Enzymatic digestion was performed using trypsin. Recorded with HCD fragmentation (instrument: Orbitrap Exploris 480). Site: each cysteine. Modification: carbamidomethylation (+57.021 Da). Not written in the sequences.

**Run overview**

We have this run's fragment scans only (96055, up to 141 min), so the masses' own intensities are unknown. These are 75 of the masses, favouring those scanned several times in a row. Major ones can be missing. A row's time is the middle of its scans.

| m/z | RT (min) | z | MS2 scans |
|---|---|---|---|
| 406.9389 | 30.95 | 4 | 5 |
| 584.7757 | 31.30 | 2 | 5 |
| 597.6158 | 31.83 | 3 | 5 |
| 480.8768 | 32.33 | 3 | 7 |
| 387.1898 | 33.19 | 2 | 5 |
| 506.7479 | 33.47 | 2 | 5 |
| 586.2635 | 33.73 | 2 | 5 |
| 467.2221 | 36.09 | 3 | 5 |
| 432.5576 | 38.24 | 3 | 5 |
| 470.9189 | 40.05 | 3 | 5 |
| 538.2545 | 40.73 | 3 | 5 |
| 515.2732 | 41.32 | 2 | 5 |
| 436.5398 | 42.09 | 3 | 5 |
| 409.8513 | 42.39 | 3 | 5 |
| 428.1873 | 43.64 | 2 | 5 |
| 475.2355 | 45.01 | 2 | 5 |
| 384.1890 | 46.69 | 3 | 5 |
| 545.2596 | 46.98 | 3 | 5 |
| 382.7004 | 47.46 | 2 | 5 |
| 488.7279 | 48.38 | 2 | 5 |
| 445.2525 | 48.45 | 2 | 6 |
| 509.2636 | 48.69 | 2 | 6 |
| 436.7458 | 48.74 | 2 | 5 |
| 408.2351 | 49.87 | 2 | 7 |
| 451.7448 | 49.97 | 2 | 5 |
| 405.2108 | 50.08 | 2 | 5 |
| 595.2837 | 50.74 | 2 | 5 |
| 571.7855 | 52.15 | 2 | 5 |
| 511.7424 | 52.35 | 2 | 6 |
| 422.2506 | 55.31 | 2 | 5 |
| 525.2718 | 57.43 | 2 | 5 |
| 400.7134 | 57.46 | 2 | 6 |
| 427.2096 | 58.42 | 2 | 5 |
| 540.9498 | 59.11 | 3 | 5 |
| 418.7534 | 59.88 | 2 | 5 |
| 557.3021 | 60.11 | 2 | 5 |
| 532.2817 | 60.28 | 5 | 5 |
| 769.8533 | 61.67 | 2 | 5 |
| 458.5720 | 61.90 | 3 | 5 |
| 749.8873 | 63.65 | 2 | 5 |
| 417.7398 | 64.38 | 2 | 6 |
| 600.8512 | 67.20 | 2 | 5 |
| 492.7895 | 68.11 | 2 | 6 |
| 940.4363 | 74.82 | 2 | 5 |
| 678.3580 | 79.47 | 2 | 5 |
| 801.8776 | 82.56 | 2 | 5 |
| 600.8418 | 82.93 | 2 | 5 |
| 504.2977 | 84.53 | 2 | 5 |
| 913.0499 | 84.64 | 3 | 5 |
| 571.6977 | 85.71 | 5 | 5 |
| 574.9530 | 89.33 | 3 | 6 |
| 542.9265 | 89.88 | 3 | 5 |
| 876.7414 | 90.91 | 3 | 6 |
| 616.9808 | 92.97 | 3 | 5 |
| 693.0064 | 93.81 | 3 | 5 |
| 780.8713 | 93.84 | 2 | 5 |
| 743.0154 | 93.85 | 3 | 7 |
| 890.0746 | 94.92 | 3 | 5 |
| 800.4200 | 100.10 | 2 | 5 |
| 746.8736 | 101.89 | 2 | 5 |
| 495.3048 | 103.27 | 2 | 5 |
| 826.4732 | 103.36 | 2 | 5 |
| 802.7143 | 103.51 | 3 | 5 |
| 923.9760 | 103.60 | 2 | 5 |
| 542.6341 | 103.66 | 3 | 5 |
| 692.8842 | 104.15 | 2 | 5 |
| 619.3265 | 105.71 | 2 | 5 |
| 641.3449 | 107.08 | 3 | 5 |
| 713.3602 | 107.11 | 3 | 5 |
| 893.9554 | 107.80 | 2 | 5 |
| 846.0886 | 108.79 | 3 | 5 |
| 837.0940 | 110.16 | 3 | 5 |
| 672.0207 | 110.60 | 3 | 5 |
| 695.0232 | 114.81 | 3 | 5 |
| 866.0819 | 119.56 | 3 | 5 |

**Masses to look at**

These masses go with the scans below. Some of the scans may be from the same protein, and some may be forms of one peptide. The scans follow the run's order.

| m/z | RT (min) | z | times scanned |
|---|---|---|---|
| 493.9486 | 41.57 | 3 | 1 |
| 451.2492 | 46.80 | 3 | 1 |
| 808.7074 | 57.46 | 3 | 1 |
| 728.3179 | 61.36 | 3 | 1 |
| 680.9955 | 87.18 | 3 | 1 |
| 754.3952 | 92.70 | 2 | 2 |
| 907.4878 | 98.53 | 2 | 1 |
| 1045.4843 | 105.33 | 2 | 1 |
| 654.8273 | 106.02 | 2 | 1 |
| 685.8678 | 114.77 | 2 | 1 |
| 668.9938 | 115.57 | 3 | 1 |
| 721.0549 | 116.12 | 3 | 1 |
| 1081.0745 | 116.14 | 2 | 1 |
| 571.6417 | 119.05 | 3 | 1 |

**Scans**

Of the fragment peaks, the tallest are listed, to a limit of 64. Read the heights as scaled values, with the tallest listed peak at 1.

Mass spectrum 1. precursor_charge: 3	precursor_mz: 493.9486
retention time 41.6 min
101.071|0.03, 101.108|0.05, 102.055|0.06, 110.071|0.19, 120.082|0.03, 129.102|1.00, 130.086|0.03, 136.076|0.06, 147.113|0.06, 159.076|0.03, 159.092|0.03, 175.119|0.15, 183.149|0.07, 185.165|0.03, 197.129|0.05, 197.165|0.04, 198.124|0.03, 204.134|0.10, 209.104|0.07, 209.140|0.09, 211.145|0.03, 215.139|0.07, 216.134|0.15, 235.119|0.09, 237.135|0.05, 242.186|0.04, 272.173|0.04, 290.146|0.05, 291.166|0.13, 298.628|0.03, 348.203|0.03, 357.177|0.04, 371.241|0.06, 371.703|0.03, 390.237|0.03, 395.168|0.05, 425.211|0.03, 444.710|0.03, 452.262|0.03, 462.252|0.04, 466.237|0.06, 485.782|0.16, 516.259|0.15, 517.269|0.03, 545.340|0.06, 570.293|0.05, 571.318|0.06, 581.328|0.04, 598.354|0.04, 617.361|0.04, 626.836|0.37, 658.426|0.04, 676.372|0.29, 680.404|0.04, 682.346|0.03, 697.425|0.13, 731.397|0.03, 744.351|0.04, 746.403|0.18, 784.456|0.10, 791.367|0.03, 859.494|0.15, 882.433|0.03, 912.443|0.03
ID: KVLARPEDAEPVR
Est. probability: 0.95
Explained peaks: 175.119 [y1] | 371.241 [y3] | 571.318 [y5] | 912.443 [y8] | 570.293 [y10 2+] | 626.836 [y11 2+] | 676.372 [y12 2+] | 211.145 [b2-NH3] | 101.108 [a1] | 102.055 [E immonium]
Likely co-fragmented peptide: KLENLVSKG, charge 2, m/z 494.30; its peaks: 204.134 [y2] | 242.186 [b2] | 291.166 [y3] | 390.237 [y4] | 598.354 [b5] | 617.361 [y6] | 697.425 [b6] | 746.403 [y7] | 784.456 [b7] | 859.494 [y8]

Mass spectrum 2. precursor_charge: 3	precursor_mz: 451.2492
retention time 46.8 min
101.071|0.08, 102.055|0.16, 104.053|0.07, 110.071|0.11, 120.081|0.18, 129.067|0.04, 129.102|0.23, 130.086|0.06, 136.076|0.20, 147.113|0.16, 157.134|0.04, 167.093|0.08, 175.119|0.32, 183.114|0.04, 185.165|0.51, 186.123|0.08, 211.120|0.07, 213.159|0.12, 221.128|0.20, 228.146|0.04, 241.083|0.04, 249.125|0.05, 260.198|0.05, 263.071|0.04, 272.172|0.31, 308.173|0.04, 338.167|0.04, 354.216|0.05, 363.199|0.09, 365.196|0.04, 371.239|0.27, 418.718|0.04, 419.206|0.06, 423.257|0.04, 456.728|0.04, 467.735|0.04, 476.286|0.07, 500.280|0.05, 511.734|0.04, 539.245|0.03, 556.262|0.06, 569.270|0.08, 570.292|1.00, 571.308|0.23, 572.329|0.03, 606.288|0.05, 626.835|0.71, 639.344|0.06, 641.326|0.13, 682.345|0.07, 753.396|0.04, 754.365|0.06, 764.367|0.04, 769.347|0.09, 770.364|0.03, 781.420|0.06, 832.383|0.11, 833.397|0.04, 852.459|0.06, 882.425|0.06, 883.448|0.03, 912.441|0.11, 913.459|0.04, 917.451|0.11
Compared with scan 1, this peptide measures about 128.10 Da lighter. Shared peaks include that scan's y1, y3, y8, y10 2+ and y11 2+.
ID: VLARPEDAEPVR
Est. probability: 0.99
Explained peaks: 175.119 [y1] | 371.239 [y3] | 186.123 [y3 2+] | 500.280 [y4] | 912.441 [y8] | 456.728 [y8 2+] | 570.292 [y10 2+] | 626.835 [y11 2+] | 213.159 [b2] | 781.420 [b7] | 852.459 [b8] | 354.216 [y3-NH3] | 185.165 [a2] | 228.146 [internal-AR] | 102.055 [E immonium]

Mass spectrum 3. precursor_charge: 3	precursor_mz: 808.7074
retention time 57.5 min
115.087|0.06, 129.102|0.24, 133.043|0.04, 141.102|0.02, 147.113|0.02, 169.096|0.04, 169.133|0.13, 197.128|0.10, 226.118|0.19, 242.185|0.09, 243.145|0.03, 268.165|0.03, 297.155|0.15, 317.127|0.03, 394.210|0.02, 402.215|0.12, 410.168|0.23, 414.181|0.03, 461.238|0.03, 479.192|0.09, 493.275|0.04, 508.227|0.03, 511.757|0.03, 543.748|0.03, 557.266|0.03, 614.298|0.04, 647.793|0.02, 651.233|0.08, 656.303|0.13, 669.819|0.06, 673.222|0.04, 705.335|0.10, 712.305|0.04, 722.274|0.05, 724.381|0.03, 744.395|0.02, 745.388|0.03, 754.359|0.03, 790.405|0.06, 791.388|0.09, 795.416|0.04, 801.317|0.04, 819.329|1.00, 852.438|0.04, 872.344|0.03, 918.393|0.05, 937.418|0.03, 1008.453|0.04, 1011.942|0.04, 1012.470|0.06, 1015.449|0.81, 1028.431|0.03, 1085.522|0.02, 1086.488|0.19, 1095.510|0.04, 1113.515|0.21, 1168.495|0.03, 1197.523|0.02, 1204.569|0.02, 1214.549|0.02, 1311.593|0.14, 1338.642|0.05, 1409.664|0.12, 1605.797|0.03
ID: IKCPPGAAGCTPQAPVPAGDGCDK
Est. probability: 0.99
Explained peaks: 147.113 [y1] | 479.192 [y4] | 651.233 [y6] | 722.274 [y7] | 819.329 [y8] | 410.168 [y8 2+] | 918.393 [y9] | 1015.449 [y10] | 508.227 [y10 2+] | 1086.488 [y11] | 543.748 [y11 2+] | 1214.549 [y12] | 1311.593 [y13] | 656.303 [y13 2+] | 1011.942 [y21 2+] | 242.185 [b2] | 402.215 [b3] | 724.381 [b7] | 795.416 [b8] | 852.438 [b9] | 1012.470 [b10] | 1113.515 [b11] | 557.266 [b11 2+] | 1338.642 [b13] | 669.819 [b13 2+] | 1409.664 [b14] | 705.335 [b14 2+] | 1605.797 [b16] | 129.102 [y1-H2O] | 801.317 [y8-H2O] | 1197.523 [y12-NH3] | 647.793 [y13-NH3 2+] | 1095.510 [b11-H2O] | 1085.522 [a11] | 141.102 [internal-AP-CO] | 169.096 [internal-AP] | 169.133 [internal-PV-CO] | 197.128 [internal-PV] | 226.118 [internal-PQ] | 268.165 [internal-APV] | 297.155 [internal-PQA] | 394.210 [internal-PQAP] | 493.275 [internal-PQAPV] | 133.043 [C(cam) immonium]

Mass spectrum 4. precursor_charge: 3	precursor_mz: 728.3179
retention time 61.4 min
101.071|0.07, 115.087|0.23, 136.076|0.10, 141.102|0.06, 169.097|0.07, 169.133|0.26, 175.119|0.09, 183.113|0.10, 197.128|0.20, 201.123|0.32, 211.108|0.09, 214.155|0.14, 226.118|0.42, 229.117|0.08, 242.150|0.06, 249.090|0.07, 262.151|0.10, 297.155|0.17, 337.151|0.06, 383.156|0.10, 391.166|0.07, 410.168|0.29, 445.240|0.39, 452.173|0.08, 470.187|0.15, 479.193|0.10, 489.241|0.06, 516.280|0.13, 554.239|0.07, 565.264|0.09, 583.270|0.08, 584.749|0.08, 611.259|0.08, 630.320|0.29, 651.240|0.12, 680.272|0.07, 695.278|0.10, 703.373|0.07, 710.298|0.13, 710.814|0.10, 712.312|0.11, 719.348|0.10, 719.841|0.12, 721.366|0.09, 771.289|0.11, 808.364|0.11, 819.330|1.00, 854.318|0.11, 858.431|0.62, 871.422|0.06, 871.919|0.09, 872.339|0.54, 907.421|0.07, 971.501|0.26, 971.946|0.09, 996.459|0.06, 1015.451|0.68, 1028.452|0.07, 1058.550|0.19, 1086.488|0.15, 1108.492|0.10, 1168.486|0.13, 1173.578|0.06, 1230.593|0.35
Against scan 3, the neutral mass is about 241.17 Da lighter. The peaks in common include scan 3's y4, y6, y8, y8 2+, y10 and y11. Moved by the same mass: that scan's b8 to 554.239 (b6 here), b9 to 611.259 (b7 here), b10 to 771.289 (b8 here), b11 to 872.339 (b9 here), b14 to 1168.486 (b12 here).
ID: CPPGAAGCTPQAPVPAGDGCDK
Est. probability: 0.90
Explained peaks: 479.193 [y4] | 651.240 [y6] | 819.330 [y8] | 410.168 [y8 2+] | 1015.451 [y10] | 1086.488 [y11] | 554.239 [b6] | 611.259 [b7] | 771.289 [b8] | 872.339 [b9] | 1168.486 [b12] | 226.118 [internal-PGA] | 297.155 [internal-PQA] | 101.071 [Q immonium]

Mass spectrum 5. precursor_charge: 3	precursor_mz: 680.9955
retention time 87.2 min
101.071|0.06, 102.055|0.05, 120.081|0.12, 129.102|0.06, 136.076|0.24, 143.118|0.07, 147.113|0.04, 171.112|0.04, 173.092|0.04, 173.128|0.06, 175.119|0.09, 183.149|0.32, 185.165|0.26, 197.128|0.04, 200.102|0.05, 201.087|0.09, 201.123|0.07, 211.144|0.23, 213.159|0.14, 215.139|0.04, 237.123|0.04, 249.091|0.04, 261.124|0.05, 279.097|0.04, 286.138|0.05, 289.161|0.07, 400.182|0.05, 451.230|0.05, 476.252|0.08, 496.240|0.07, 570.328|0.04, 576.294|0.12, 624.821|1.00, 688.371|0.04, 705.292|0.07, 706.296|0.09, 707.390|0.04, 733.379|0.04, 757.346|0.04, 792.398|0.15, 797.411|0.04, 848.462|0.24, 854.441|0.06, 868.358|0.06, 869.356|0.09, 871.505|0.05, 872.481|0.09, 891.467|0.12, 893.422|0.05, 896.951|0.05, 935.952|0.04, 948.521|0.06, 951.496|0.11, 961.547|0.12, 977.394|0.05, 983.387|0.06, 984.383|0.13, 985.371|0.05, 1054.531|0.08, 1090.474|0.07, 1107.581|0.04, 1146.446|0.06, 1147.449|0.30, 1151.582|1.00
ID: M[Oxidation]TAQEREDLPFTSMLQK
Est. probability: 0.90
Explained peaks: 147.113 [y1] | 854.441 [y7] | 951.496 [y8] | 476.252 [y8 2+] | 797.411 [y13 2+] | 896.951 [y15 2+] | 249.091 [b2] | 977.394 [b8] | 1090.474 [b9] | 129.102 [y1-H2O] | 101.071 [Q immonium] | 102.055 [E immonium] | 120.081 [F immonium]
Likely co-fragmented peptide: LPPYVFEQVNR, charge 2, m/z 681.36; its peaks: 175.119 [y1] | 211.144 [b2] | 289.161 [y2] | 570.328 [b5] | 792.398 [y6] | 891.467 [y7] | 1054.531 [y8] | 1151.582 [y9]

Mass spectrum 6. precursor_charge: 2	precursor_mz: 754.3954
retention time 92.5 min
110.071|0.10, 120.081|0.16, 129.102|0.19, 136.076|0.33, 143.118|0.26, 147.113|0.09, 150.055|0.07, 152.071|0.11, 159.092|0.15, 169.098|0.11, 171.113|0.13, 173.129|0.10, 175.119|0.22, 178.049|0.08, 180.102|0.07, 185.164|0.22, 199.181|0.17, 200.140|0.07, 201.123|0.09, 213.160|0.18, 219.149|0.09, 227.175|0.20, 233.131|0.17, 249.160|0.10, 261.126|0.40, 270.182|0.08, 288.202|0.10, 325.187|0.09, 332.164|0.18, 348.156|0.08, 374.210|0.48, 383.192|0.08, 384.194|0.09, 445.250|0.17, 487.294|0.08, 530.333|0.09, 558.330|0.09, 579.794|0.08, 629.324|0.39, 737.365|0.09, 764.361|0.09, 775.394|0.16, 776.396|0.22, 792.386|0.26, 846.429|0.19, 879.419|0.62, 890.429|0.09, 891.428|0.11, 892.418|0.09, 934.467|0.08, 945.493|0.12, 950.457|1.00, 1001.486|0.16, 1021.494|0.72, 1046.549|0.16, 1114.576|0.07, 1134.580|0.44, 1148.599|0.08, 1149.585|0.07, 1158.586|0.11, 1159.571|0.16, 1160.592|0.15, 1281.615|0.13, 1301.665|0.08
ID: LLM[Oxidation]LAASYPEVER
Est. probability: 0.99
Explained peaks: 175.119 [y1] | 629.324 [y5] | 792.386 [y6] | 879.419 [y7] | 950.457 [y8] | 1021.494 [y9] | 1134.580 [y10] | 1281.615 [y11] | 227.175 [b2] | 374.210 [b3] | 487.294 [b4] | 558.330 [b5] | 199.181 [a2] | 530.333 [a5] | 233.131 [internal-LM[Oxidation]-CO] | 261.126 [internal-LM[Oxidation]] | 332.164 [internal-M[Oxidation]LA] | 348.156 [internal-SYP] | 445.250 [internal-LM[Oxidation]LA] | 136.076 [Y immonium]

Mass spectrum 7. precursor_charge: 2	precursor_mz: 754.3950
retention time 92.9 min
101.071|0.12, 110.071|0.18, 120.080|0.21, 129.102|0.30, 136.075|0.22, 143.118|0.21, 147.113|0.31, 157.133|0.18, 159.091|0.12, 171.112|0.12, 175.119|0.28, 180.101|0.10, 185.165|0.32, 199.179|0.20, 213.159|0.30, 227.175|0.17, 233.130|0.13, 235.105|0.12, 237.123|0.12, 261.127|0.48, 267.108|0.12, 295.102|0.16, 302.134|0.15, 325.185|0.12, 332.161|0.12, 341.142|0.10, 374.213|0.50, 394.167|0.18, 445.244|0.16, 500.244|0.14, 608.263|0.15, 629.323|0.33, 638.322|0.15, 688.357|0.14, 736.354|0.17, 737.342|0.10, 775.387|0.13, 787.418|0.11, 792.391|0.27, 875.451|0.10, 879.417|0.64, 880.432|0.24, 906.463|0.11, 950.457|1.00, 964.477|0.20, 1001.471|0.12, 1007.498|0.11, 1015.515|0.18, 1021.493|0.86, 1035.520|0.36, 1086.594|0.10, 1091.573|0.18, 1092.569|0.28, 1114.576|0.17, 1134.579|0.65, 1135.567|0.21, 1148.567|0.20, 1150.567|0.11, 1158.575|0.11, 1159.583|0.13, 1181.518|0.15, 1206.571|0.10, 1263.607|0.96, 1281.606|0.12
The same precursor as scan 6 and at about the same time. Recurring here: scan 6's y1, y5, y6, y7, y8, y9, y10 and y11.
ID: LLM[Oxidation]LAASYPEVER
Est. probability: 0.99
Explained peaks: 175.119 [y1] | 629.323 [y5] | 792.391 [y6] | 879.417 [y7] | 950.457 [y8] | 1021.493 [y9] | 1134.579 [y10] | 1281.606 [y11] | 227.175 [b2] | 374.213 [b3] | 1263.607 [y11-H2O] | 199.179 [a2] | 233.130 [internal-LM[Oxidation]-CO] | 261.127 [internal-LM[Oxidation]] | 332.161 [internal-M[Oxidation]LA] | 445.244 [internal-LM[Oxidation]LA] | 136.075 [Y immonium]

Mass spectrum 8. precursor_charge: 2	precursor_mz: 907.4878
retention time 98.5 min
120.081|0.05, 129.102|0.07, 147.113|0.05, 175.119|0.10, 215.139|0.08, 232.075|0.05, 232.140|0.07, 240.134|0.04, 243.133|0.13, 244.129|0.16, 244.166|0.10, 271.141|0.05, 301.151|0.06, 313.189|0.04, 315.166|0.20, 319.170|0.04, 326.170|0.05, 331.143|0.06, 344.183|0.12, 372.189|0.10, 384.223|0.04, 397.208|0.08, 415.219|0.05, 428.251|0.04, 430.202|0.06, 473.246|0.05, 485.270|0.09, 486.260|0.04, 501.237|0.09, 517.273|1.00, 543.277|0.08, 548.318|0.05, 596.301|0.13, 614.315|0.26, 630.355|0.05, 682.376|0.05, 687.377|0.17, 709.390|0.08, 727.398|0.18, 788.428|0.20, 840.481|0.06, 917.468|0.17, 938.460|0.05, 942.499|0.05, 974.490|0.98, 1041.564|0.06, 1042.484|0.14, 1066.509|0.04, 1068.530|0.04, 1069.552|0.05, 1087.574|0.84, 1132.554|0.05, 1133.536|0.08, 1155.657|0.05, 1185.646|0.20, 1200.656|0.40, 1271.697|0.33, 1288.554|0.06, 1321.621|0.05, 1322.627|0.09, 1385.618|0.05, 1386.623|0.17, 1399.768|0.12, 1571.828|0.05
ID: LETAQAILGETGIPTSGR
Est. probability: 0.99
Explained peaks: 175.119 [y1] | 232.140 [y2] | 319.170 [y3] | 517.273 [y5] | 630.355 [y6] | 687.377 [y7] | 788.428 [y8] | 917.468 [y9] | 974.490 [y10] | 1087.574 [y11] | 1200.656 [y12] | 1271.697 [y13] | 1571.828 [y16] | 243.133 [b2] | 344.183 [b3] | 415.219 [b4] | 543.277 [b5] | 614.315 [b6] | 727.398 [b7] | 840.481 [b8] | 1069.552 [y11-H2O] | 326.170 [b3-H2O] | 397.208 [b4-H2O] | 596.301 [b6-H2O] | 709.390 [b7-H2O] | 215.139 [a2] | 271.141 [internal-AQA] | 301.151 [internal-TAQ] | 313.189 [internal-QAI] | 372.189 [internal-TAQA] | 384.223 [internal-AQAI]

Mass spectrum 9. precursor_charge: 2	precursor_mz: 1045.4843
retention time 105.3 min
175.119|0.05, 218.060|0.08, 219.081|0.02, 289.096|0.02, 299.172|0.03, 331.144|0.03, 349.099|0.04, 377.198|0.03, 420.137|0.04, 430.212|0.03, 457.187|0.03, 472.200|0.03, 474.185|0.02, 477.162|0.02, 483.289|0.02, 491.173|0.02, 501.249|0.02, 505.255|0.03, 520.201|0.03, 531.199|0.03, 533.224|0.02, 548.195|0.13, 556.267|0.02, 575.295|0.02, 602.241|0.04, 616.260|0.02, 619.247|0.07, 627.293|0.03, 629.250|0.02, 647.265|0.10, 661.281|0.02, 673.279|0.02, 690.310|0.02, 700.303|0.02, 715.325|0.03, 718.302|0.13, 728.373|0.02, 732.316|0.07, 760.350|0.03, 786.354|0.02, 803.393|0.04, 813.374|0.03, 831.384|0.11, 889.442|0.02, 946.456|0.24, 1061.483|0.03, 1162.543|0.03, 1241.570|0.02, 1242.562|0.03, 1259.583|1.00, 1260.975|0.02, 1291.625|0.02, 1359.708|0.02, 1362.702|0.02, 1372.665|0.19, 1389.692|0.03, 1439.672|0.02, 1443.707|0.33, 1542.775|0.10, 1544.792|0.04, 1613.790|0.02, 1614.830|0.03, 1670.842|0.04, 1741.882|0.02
ID: GCMAGAVALPTDGPTWQAMR
Est. probability: 0.99
Explained peaks: 175.119 [y1] | 377.198 [y3] | 505.255 [y4] | 889.442 [y7] | 946.456 [y8] | 1061.483 [y9] | 1259.583 [y11] | 1372.665 [y12] | 1443.707 [y13] | 1542.775 [y14] | 1670.842 [y16] | 1741.882 [y17] | 218.060 [b2] | 349.099 [b3] | 420.137 [b4] | 477.162 [b5] | 548.195 [b6] | 647.265 [b7] | 718.302 [b8] | 831.384 [b9] | 1241.570 [y11-H2O] | 1242.562 [y11-NH3] | 629.250 [b7-H2O] | 813.374 [b9-H2O] | 520.201 [a6] | 690.310 [a8] | 803.393 [a9] | 299.172 [internal-AGAV] | 331.144 [internal-QAM] | 715.325 [internal-PTWQAM]

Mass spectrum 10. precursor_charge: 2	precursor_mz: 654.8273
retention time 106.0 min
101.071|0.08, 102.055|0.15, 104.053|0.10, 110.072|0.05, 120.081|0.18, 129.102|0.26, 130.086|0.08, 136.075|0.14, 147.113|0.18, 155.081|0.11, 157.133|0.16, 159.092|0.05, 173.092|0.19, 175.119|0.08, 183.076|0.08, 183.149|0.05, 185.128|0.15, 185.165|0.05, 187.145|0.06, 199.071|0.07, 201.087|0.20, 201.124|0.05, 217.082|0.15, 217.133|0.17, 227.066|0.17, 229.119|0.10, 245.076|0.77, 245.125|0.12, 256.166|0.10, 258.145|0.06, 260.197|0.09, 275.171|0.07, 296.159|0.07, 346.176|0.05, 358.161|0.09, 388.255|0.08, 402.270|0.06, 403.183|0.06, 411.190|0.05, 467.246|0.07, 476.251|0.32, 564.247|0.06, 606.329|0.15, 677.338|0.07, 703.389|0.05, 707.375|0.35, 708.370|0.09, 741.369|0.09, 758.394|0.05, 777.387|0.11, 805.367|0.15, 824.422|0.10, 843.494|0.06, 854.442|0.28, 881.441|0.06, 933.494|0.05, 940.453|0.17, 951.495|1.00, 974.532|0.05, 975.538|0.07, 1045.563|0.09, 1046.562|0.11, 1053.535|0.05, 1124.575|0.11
Against scan 5, the neutral mass is about 732.32 Da lighter. Shared peaks include scan 5's y1, y7, y8 and y8 2+. Shifted by that mass: scan 5's b8 to 245.076 (b2 here).
ID: EDLPFTSMLQK
Est. probability: 0.99
Explained peaks: 147.113 [y1] | 275.171 [y2] | 388.255 [y3] | 606.329 [y5] | 707.375 [y6] | 854.442 [y7] | 951.495 [y8] | 476.251 [y8 2+] | 245.076 [b2] | 358.161 [b3] | 129.102 [y1-H2O] | 130.086 [y1-NH3] | 258.145 [y2-NH3] | 467.246 [y8-H2O 2+] | 1046.562 [y9-H2O] | 227.066 [b2-H2O] | 102.055 [a1] | 217.082 [a2] | 201.124 [internal-DL-CO] | 229.119 [internal-DL] | 346.176 [internal-PFT] | 564.247 [internal-PFTSM] | 101.071 [Q immonium] | 104.053 [M immonium] | 120.081 [F immonium]

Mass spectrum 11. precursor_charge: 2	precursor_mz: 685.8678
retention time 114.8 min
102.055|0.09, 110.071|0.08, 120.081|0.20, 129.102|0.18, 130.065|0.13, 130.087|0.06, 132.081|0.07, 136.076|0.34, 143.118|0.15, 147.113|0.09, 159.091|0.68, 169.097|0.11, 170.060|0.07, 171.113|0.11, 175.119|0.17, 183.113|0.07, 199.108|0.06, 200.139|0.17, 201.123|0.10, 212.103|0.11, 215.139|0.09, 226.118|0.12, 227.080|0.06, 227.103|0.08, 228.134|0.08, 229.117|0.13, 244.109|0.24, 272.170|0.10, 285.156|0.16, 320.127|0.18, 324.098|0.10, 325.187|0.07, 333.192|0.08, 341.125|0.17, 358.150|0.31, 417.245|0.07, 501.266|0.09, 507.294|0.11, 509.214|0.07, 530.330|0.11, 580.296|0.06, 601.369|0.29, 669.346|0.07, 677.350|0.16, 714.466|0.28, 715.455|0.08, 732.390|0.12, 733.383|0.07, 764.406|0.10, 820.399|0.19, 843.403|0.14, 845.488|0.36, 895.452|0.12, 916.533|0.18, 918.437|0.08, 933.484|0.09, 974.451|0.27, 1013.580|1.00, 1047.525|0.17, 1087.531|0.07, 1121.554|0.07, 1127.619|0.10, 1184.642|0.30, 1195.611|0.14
ID: WGNPAMIALLER
Est. probability: 0.99
Explained peaks: 175.119 [y1] | 417.245 [y3] | 530.330 [y4] | 601.369 [y5] | 845.488 [y7] | 916.533 [y8] | 1013.580 [y9] | 507.294 [y9 2+] | 1127.619 [y10] | 1184.642 [y11] | 244.109 [b2] | 358.150 [b3] | 341.125 [b3-NH3] | 509.214 [b5-NH3] | 677.350 [precursor-NH3 2+] | 169.097 [internal-PA] | 212.103 [internal-NP] | 102.055 [E immonium] | 159.091 [W immonium]
Likely co-fragmented peptide: KVEVFEYPELGMEAVWK, charge 3, m/z 685.35; its peaks: 147.113 [y1] | 333.192 [y2] | 732.390 [b6] | 820.399 [y7] | 895.452 [b7] | 933.484 [y8] | 1121.554 [b9]

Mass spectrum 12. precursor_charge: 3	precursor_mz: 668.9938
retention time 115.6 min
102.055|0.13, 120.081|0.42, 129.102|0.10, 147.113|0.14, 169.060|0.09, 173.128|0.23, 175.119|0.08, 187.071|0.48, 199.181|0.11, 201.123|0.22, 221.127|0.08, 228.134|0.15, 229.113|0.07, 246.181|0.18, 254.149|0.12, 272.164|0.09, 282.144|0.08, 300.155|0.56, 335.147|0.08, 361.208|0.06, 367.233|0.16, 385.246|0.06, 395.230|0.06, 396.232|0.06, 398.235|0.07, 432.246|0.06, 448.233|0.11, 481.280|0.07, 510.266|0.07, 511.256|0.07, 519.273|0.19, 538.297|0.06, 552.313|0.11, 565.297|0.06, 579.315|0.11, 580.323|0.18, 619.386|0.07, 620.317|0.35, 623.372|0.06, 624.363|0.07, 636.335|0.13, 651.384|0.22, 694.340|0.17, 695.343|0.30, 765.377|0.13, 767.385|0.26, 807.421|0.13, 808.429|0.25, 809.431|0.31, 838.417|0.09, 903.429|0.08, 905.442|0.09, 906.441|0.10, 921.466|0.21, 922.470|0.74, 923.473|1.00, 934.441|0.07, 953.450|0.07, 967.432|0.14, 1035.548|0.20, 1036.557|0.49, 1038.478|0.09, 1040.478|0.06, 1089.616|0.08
ID: SLPPAADLAESDAFTALCR
Est. probability: 0.99
Explained peaks: 175.119 [y1] | 335.147 [y2] | 448.233 [y3] | 519.273 [y4] | 620.317 [y5] | 767.385 [y6] | 838.417 [y7] | 953.450 [y8] | 1040.478 [y9] | 201.123 [b2] | 395.230 [b4] | 173.128 [a2] | 367.233 [a4] | 300.155 [internal-ADL] | 565.297 [internal-PPAADL] | 102.055 [E immonium] | 120.081 [F immonium]

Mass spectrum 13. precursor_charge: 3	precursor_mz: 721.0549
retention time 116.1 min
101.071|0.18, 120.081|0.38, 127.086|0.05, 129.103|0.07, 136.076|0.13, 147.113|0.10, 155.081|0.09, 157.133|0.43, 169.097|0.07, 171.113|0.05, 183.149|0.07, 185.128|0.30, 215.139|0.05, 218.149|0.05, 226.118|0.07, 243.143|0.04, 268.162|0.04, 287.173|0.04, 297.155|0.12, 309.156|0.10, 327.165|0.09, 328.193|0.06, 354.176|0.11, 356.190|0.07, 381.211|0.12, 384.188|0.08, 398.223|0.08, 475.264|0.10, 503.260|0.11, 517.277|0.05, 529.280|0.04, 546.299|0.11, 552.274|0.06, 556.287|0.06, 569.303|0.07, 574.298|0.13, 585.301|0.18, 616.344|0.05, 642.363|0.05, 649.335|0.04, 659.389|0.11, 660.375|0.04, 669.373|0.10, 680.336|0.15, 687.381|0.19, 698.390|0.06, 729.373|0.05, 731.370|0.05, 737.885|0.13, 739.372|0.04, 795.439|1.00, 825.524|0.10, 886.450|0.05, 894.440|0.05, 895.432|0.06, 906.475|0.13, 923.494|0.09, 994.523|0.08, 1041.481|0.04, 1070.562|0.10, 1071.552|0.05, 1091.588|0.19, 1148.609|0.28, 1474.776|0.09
ID: ALFGGAGLPTQGPAQPIGFYAK
Est. probability: 0.99
Explained peaks: 147.113 [y1] | 218.149 [y2] | 381.211 [y3] | 585.301 [y5] | 698.390 [y6] | 795.439 [y7] | 398.223 [y7 2+] | 923.494 [y8] | 1091.588 [y10] | 546.299 [y10 2+] | 1148.609 [y11] | 1474.776 [y14] | 737.885 [y14 2+] | 185.128 [b2] | 517.277 [b6] | 574.298 [b7] | 687.381 [b8] | 1070.562 [b12] | 129.103 [y1-H2O] | 906.475 [y8-NH3] | 729.373 [y14-NH3 2+] | 556.287 [b7-H2O] | 669.373 [b8-H2O] | 157.133 [a2] | 659.389 [a8] | 127.086 [internal-GP-CO] | 155.081 [internal-GP] | 169.097 [internal-PA] | 171.113 [internal-GL] | 226.118 [internal-QP] | 297.155 [internal-PAQ] | 309.156 [internal-PTQ-H2O] | 327.165 [internal-PTQ] | 354.176 [internal-QGPA] | 384.188 [internal-PTQG] | 552.274 [internal-PTQGPA] | 649.335 [internal-PIGFYA] | 101.071 [Q immonium] | 120.081 [F immonium] | 136.076 [Y immonium]

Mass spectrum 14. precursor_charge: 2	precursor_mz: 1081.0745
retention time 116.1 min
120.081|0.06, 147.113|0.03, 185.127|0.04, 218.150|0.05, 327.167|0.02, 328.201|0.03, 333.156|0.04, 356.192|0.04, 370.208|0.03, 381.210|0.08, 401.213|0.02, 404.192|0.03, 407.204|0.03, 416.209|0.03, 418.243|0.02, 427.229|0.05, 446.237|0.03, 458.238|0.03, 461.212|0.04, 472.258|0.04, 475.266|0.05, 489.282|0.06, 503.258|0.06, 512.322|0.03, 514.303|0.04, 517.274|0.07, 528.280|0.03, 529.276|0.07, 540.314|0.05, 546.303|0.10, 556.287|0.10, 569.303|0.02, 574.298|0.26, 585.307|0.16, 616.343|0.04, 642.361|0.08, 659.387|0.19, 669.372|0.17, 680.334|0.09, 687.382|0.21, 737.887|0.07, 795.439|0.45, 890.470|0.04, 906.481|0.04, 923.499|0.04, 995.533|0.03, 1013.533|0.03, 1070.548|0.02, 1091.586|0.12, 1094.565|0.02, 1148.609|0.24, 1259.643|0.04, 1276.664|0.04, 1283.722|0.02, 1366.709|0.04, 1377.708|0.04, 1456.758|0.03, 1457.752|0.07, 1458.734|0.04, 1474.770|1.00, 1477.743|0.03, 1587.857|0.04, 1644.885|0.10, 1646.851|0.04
Same neutral mass as scan 13, in a different charge state and at about the same time. The peaks in common include that scan's y3, y5, y7, y8, y10, y11, y14 and y14 2+.
ID: ALFGGAGLPTQGPAQPIGFYAK
Est. probability: 0.99
Explained peaks: 147.113 [y1] | 218.150 [y2] | 381.210 [y3] | 528.280 [y4] | 585.307 [y5] | 795.439 [y7] | 923.499 [y8] | 1091.586 [y10] | 1148.609 [y11] | 1276.664 [y12] | 1377.708 [y13] | 1474.770 [y14] | 737.887 [y14 2+] | 1587.857 [y15] | 1644.885 [y16] | 185.127 [b2] | 446.237 [b5] | 517.274 [b6] | 574.298 [b7] | 687.382 [b8] | 1013.533 [b11] | 1366.709 [b15] | 906.481 [y8-NH3] | 1259.643 [y12-NH3] | 1456.758 [y14-H2O] | 1457.752 [y14-NH3] | 556.287 [b7-H2O] | 669.372 [b8-H2O] | 995.533 [b11-H2O] | 418.243 [a5] | 489.282 [a6] | 546.303 [a7] | 659.387 [a8] | 327.167 [internal-PTQ] | 333.156 [internal-FGGA] | 120.081 [F immonium]

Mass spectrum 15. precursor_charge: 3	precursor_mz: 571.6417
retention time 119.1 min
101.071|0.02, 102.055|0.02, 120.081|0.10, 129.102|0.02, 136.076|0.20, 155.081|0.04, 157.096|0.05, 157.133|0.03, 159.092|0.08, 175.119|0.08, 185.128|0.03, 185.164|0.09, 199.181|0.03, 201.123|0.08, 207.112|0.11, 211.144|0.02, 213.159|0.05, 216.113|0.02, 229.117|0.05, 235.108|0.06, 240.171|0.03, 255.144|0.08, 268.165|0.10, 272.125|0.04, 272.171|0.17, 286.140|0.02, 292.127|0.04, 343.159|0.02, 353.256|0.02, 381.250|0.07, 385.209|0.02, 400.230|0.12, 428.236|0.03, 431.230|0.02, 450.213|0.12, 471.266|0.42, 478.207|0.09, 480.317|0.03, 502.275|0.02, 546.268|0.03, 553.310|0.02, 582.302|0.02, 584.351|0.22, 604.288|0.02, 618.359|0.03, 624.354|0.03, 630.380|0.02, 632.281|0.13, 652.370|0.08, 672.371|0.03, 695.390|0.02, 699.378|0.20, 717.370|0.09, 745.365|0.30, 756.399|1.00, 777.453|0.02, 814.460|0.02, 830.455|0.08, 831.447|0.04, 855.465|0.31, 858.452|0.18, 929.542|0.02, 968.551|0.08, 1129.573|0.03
ID: YAGWPGILVGDIAQPR
Est. probability: 0.65
Alternatives: YAGWPGLLVGDIAQPR, 0.30
Explained peaks (best match): 175.119 [y1] | 272.171 [y2] | 400.230 [y3] | 471.266 [y4] | 584.351 [y5] | 699.378 [y6] | 756.399 [y7] | 855.465 [y8] | 428.236 [y8 2+] | 968.551 [y9] | 618.359 [y12 2+] | 235.108 [b2] | 292.127 [b3] | 478.207 [b4] | 632.281 [b6] | 745.365 [b7] | 858.452 [b8] | 1129.573 [b11] | 255.144 [y2-NH3] | 207.112 [a2] | 450.213 [a4] | 604.288 [a6] | 717.370 [a7] | 830.455 [a8] | 129.102 [internal-VG-CO] | 155.081 [internal-PG] | 157.096 [internal-VG] | 157.133 [internal-IA-CO] | 185.128 [internal-IA] | 185.164 [internal-LV-CO] | 201.123 [internal-DI-CO] | 213.159 [internal-LV] | 229.117 [internal-DI] | 268.165 [internal-PGI] | 272.125 [internal-VGD] | 286.140 [internal-GDI] | 381.250 [internal-PGIL] | 385.209 [internal-LVGD] | 480.317 [internal-PGILV] | 101.071 [Q immonium] | 136.076 [Y immonium] | 159.092 [W immonium]

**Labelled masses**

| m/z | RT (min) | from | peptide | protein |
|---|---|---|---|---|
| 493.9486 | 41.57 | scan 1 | KVLARPEDAEPVR | iunH2 |
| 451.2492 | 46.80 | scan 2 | VLARPEDAEPVR | iunH2 |
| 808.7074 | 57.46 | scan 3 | IKCPPGAAGCTPQAPVPAGDGCDK | Murein endopeptidase (D-alanyl-d-alanine-endopeptidase) (Q1MMX9) |
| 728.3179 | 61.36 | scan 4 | CPPGAAGCTPQAPVPAGDGCDK | Murein endopeptidase (D-alanyl-d-alanine-endopeptidase) (Q1MMX9) |
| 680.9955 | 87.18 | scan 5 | M[Oxidation]TAQEREDLPFTSMLQK | Murein endopeptidase (D-alanyl-d-alanine-endopeptidase) (Q1MMX9) |
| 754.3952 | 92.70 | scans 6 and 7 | LLM[Oxidation]LAASYPEVER | Murein endopeptidase (D-alanyl-d-alanine-endopeptidase) (Q1MMX9) |
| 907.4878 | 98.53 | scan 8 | LETAQAILGETGIPTSGR | iunH2 |
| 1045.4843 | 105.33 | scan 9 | GCMAGAVALPTDGPTWQAMR | Murein endopeptidase (D-alanyl-d-alanine-endopeptidase) (Q1MMX9) |
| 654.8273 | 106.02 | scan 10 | EDLPFTSMLQK | Murein endopeptidase (D-alanyl-d-alanine-endopeptidase) (Q1MMX9) |
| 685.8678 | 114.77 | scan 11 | WGNPAMIALLER | Murein endopeptidase (D-alanyl-d-alanine-endopeptidase) (Q1MMX9) |
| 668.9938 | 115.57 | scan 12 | SLPPAADLAESDAFTALCR | iunH2 |
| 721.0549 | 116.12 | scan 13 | ALFGGAGLPTQGPAQPIGFYAK | Murein endopeptidase (D-alanyl-d-alanine-endopeptidase) (Q1MMX9) |
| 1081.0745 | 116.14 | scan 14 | ALFGGAGLPTQGPAQPIGFYAK | Murein endopeptidase (D-alanyl-d-alanine-endopeptidase) (Q1MMX9) |
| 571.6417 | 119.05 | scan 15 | YAGWPGILVGDIAQPR (I or L uncertain) | Murein endopeptidase (D-alanyl-d-alanine-endopeptidase) (Q1MMX9) |

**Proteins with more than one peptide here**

- Scans 1, 2, 8 and 12: 4 peptides of Inosine-uridine preferring nucleoside hydrolase (iunH2, Q1MCF9, Rhizobium johnstonii). These scans cover residues 84-120 and 203-215 of its 319 residues.
- Scans 3, 4, 5, 6, 7, 9, 10, 11, 13, 14 and 15: 9 peptides of Murein endopeptidase (D-alanyl-d-alanine-endopeptidase) (RL0184, Q1MMX9, Rhizobium johnstonii). These scans cover residues 44-85, 92-103, 111-126, 155-171, 189-201 and 240-263 of its 358 residues.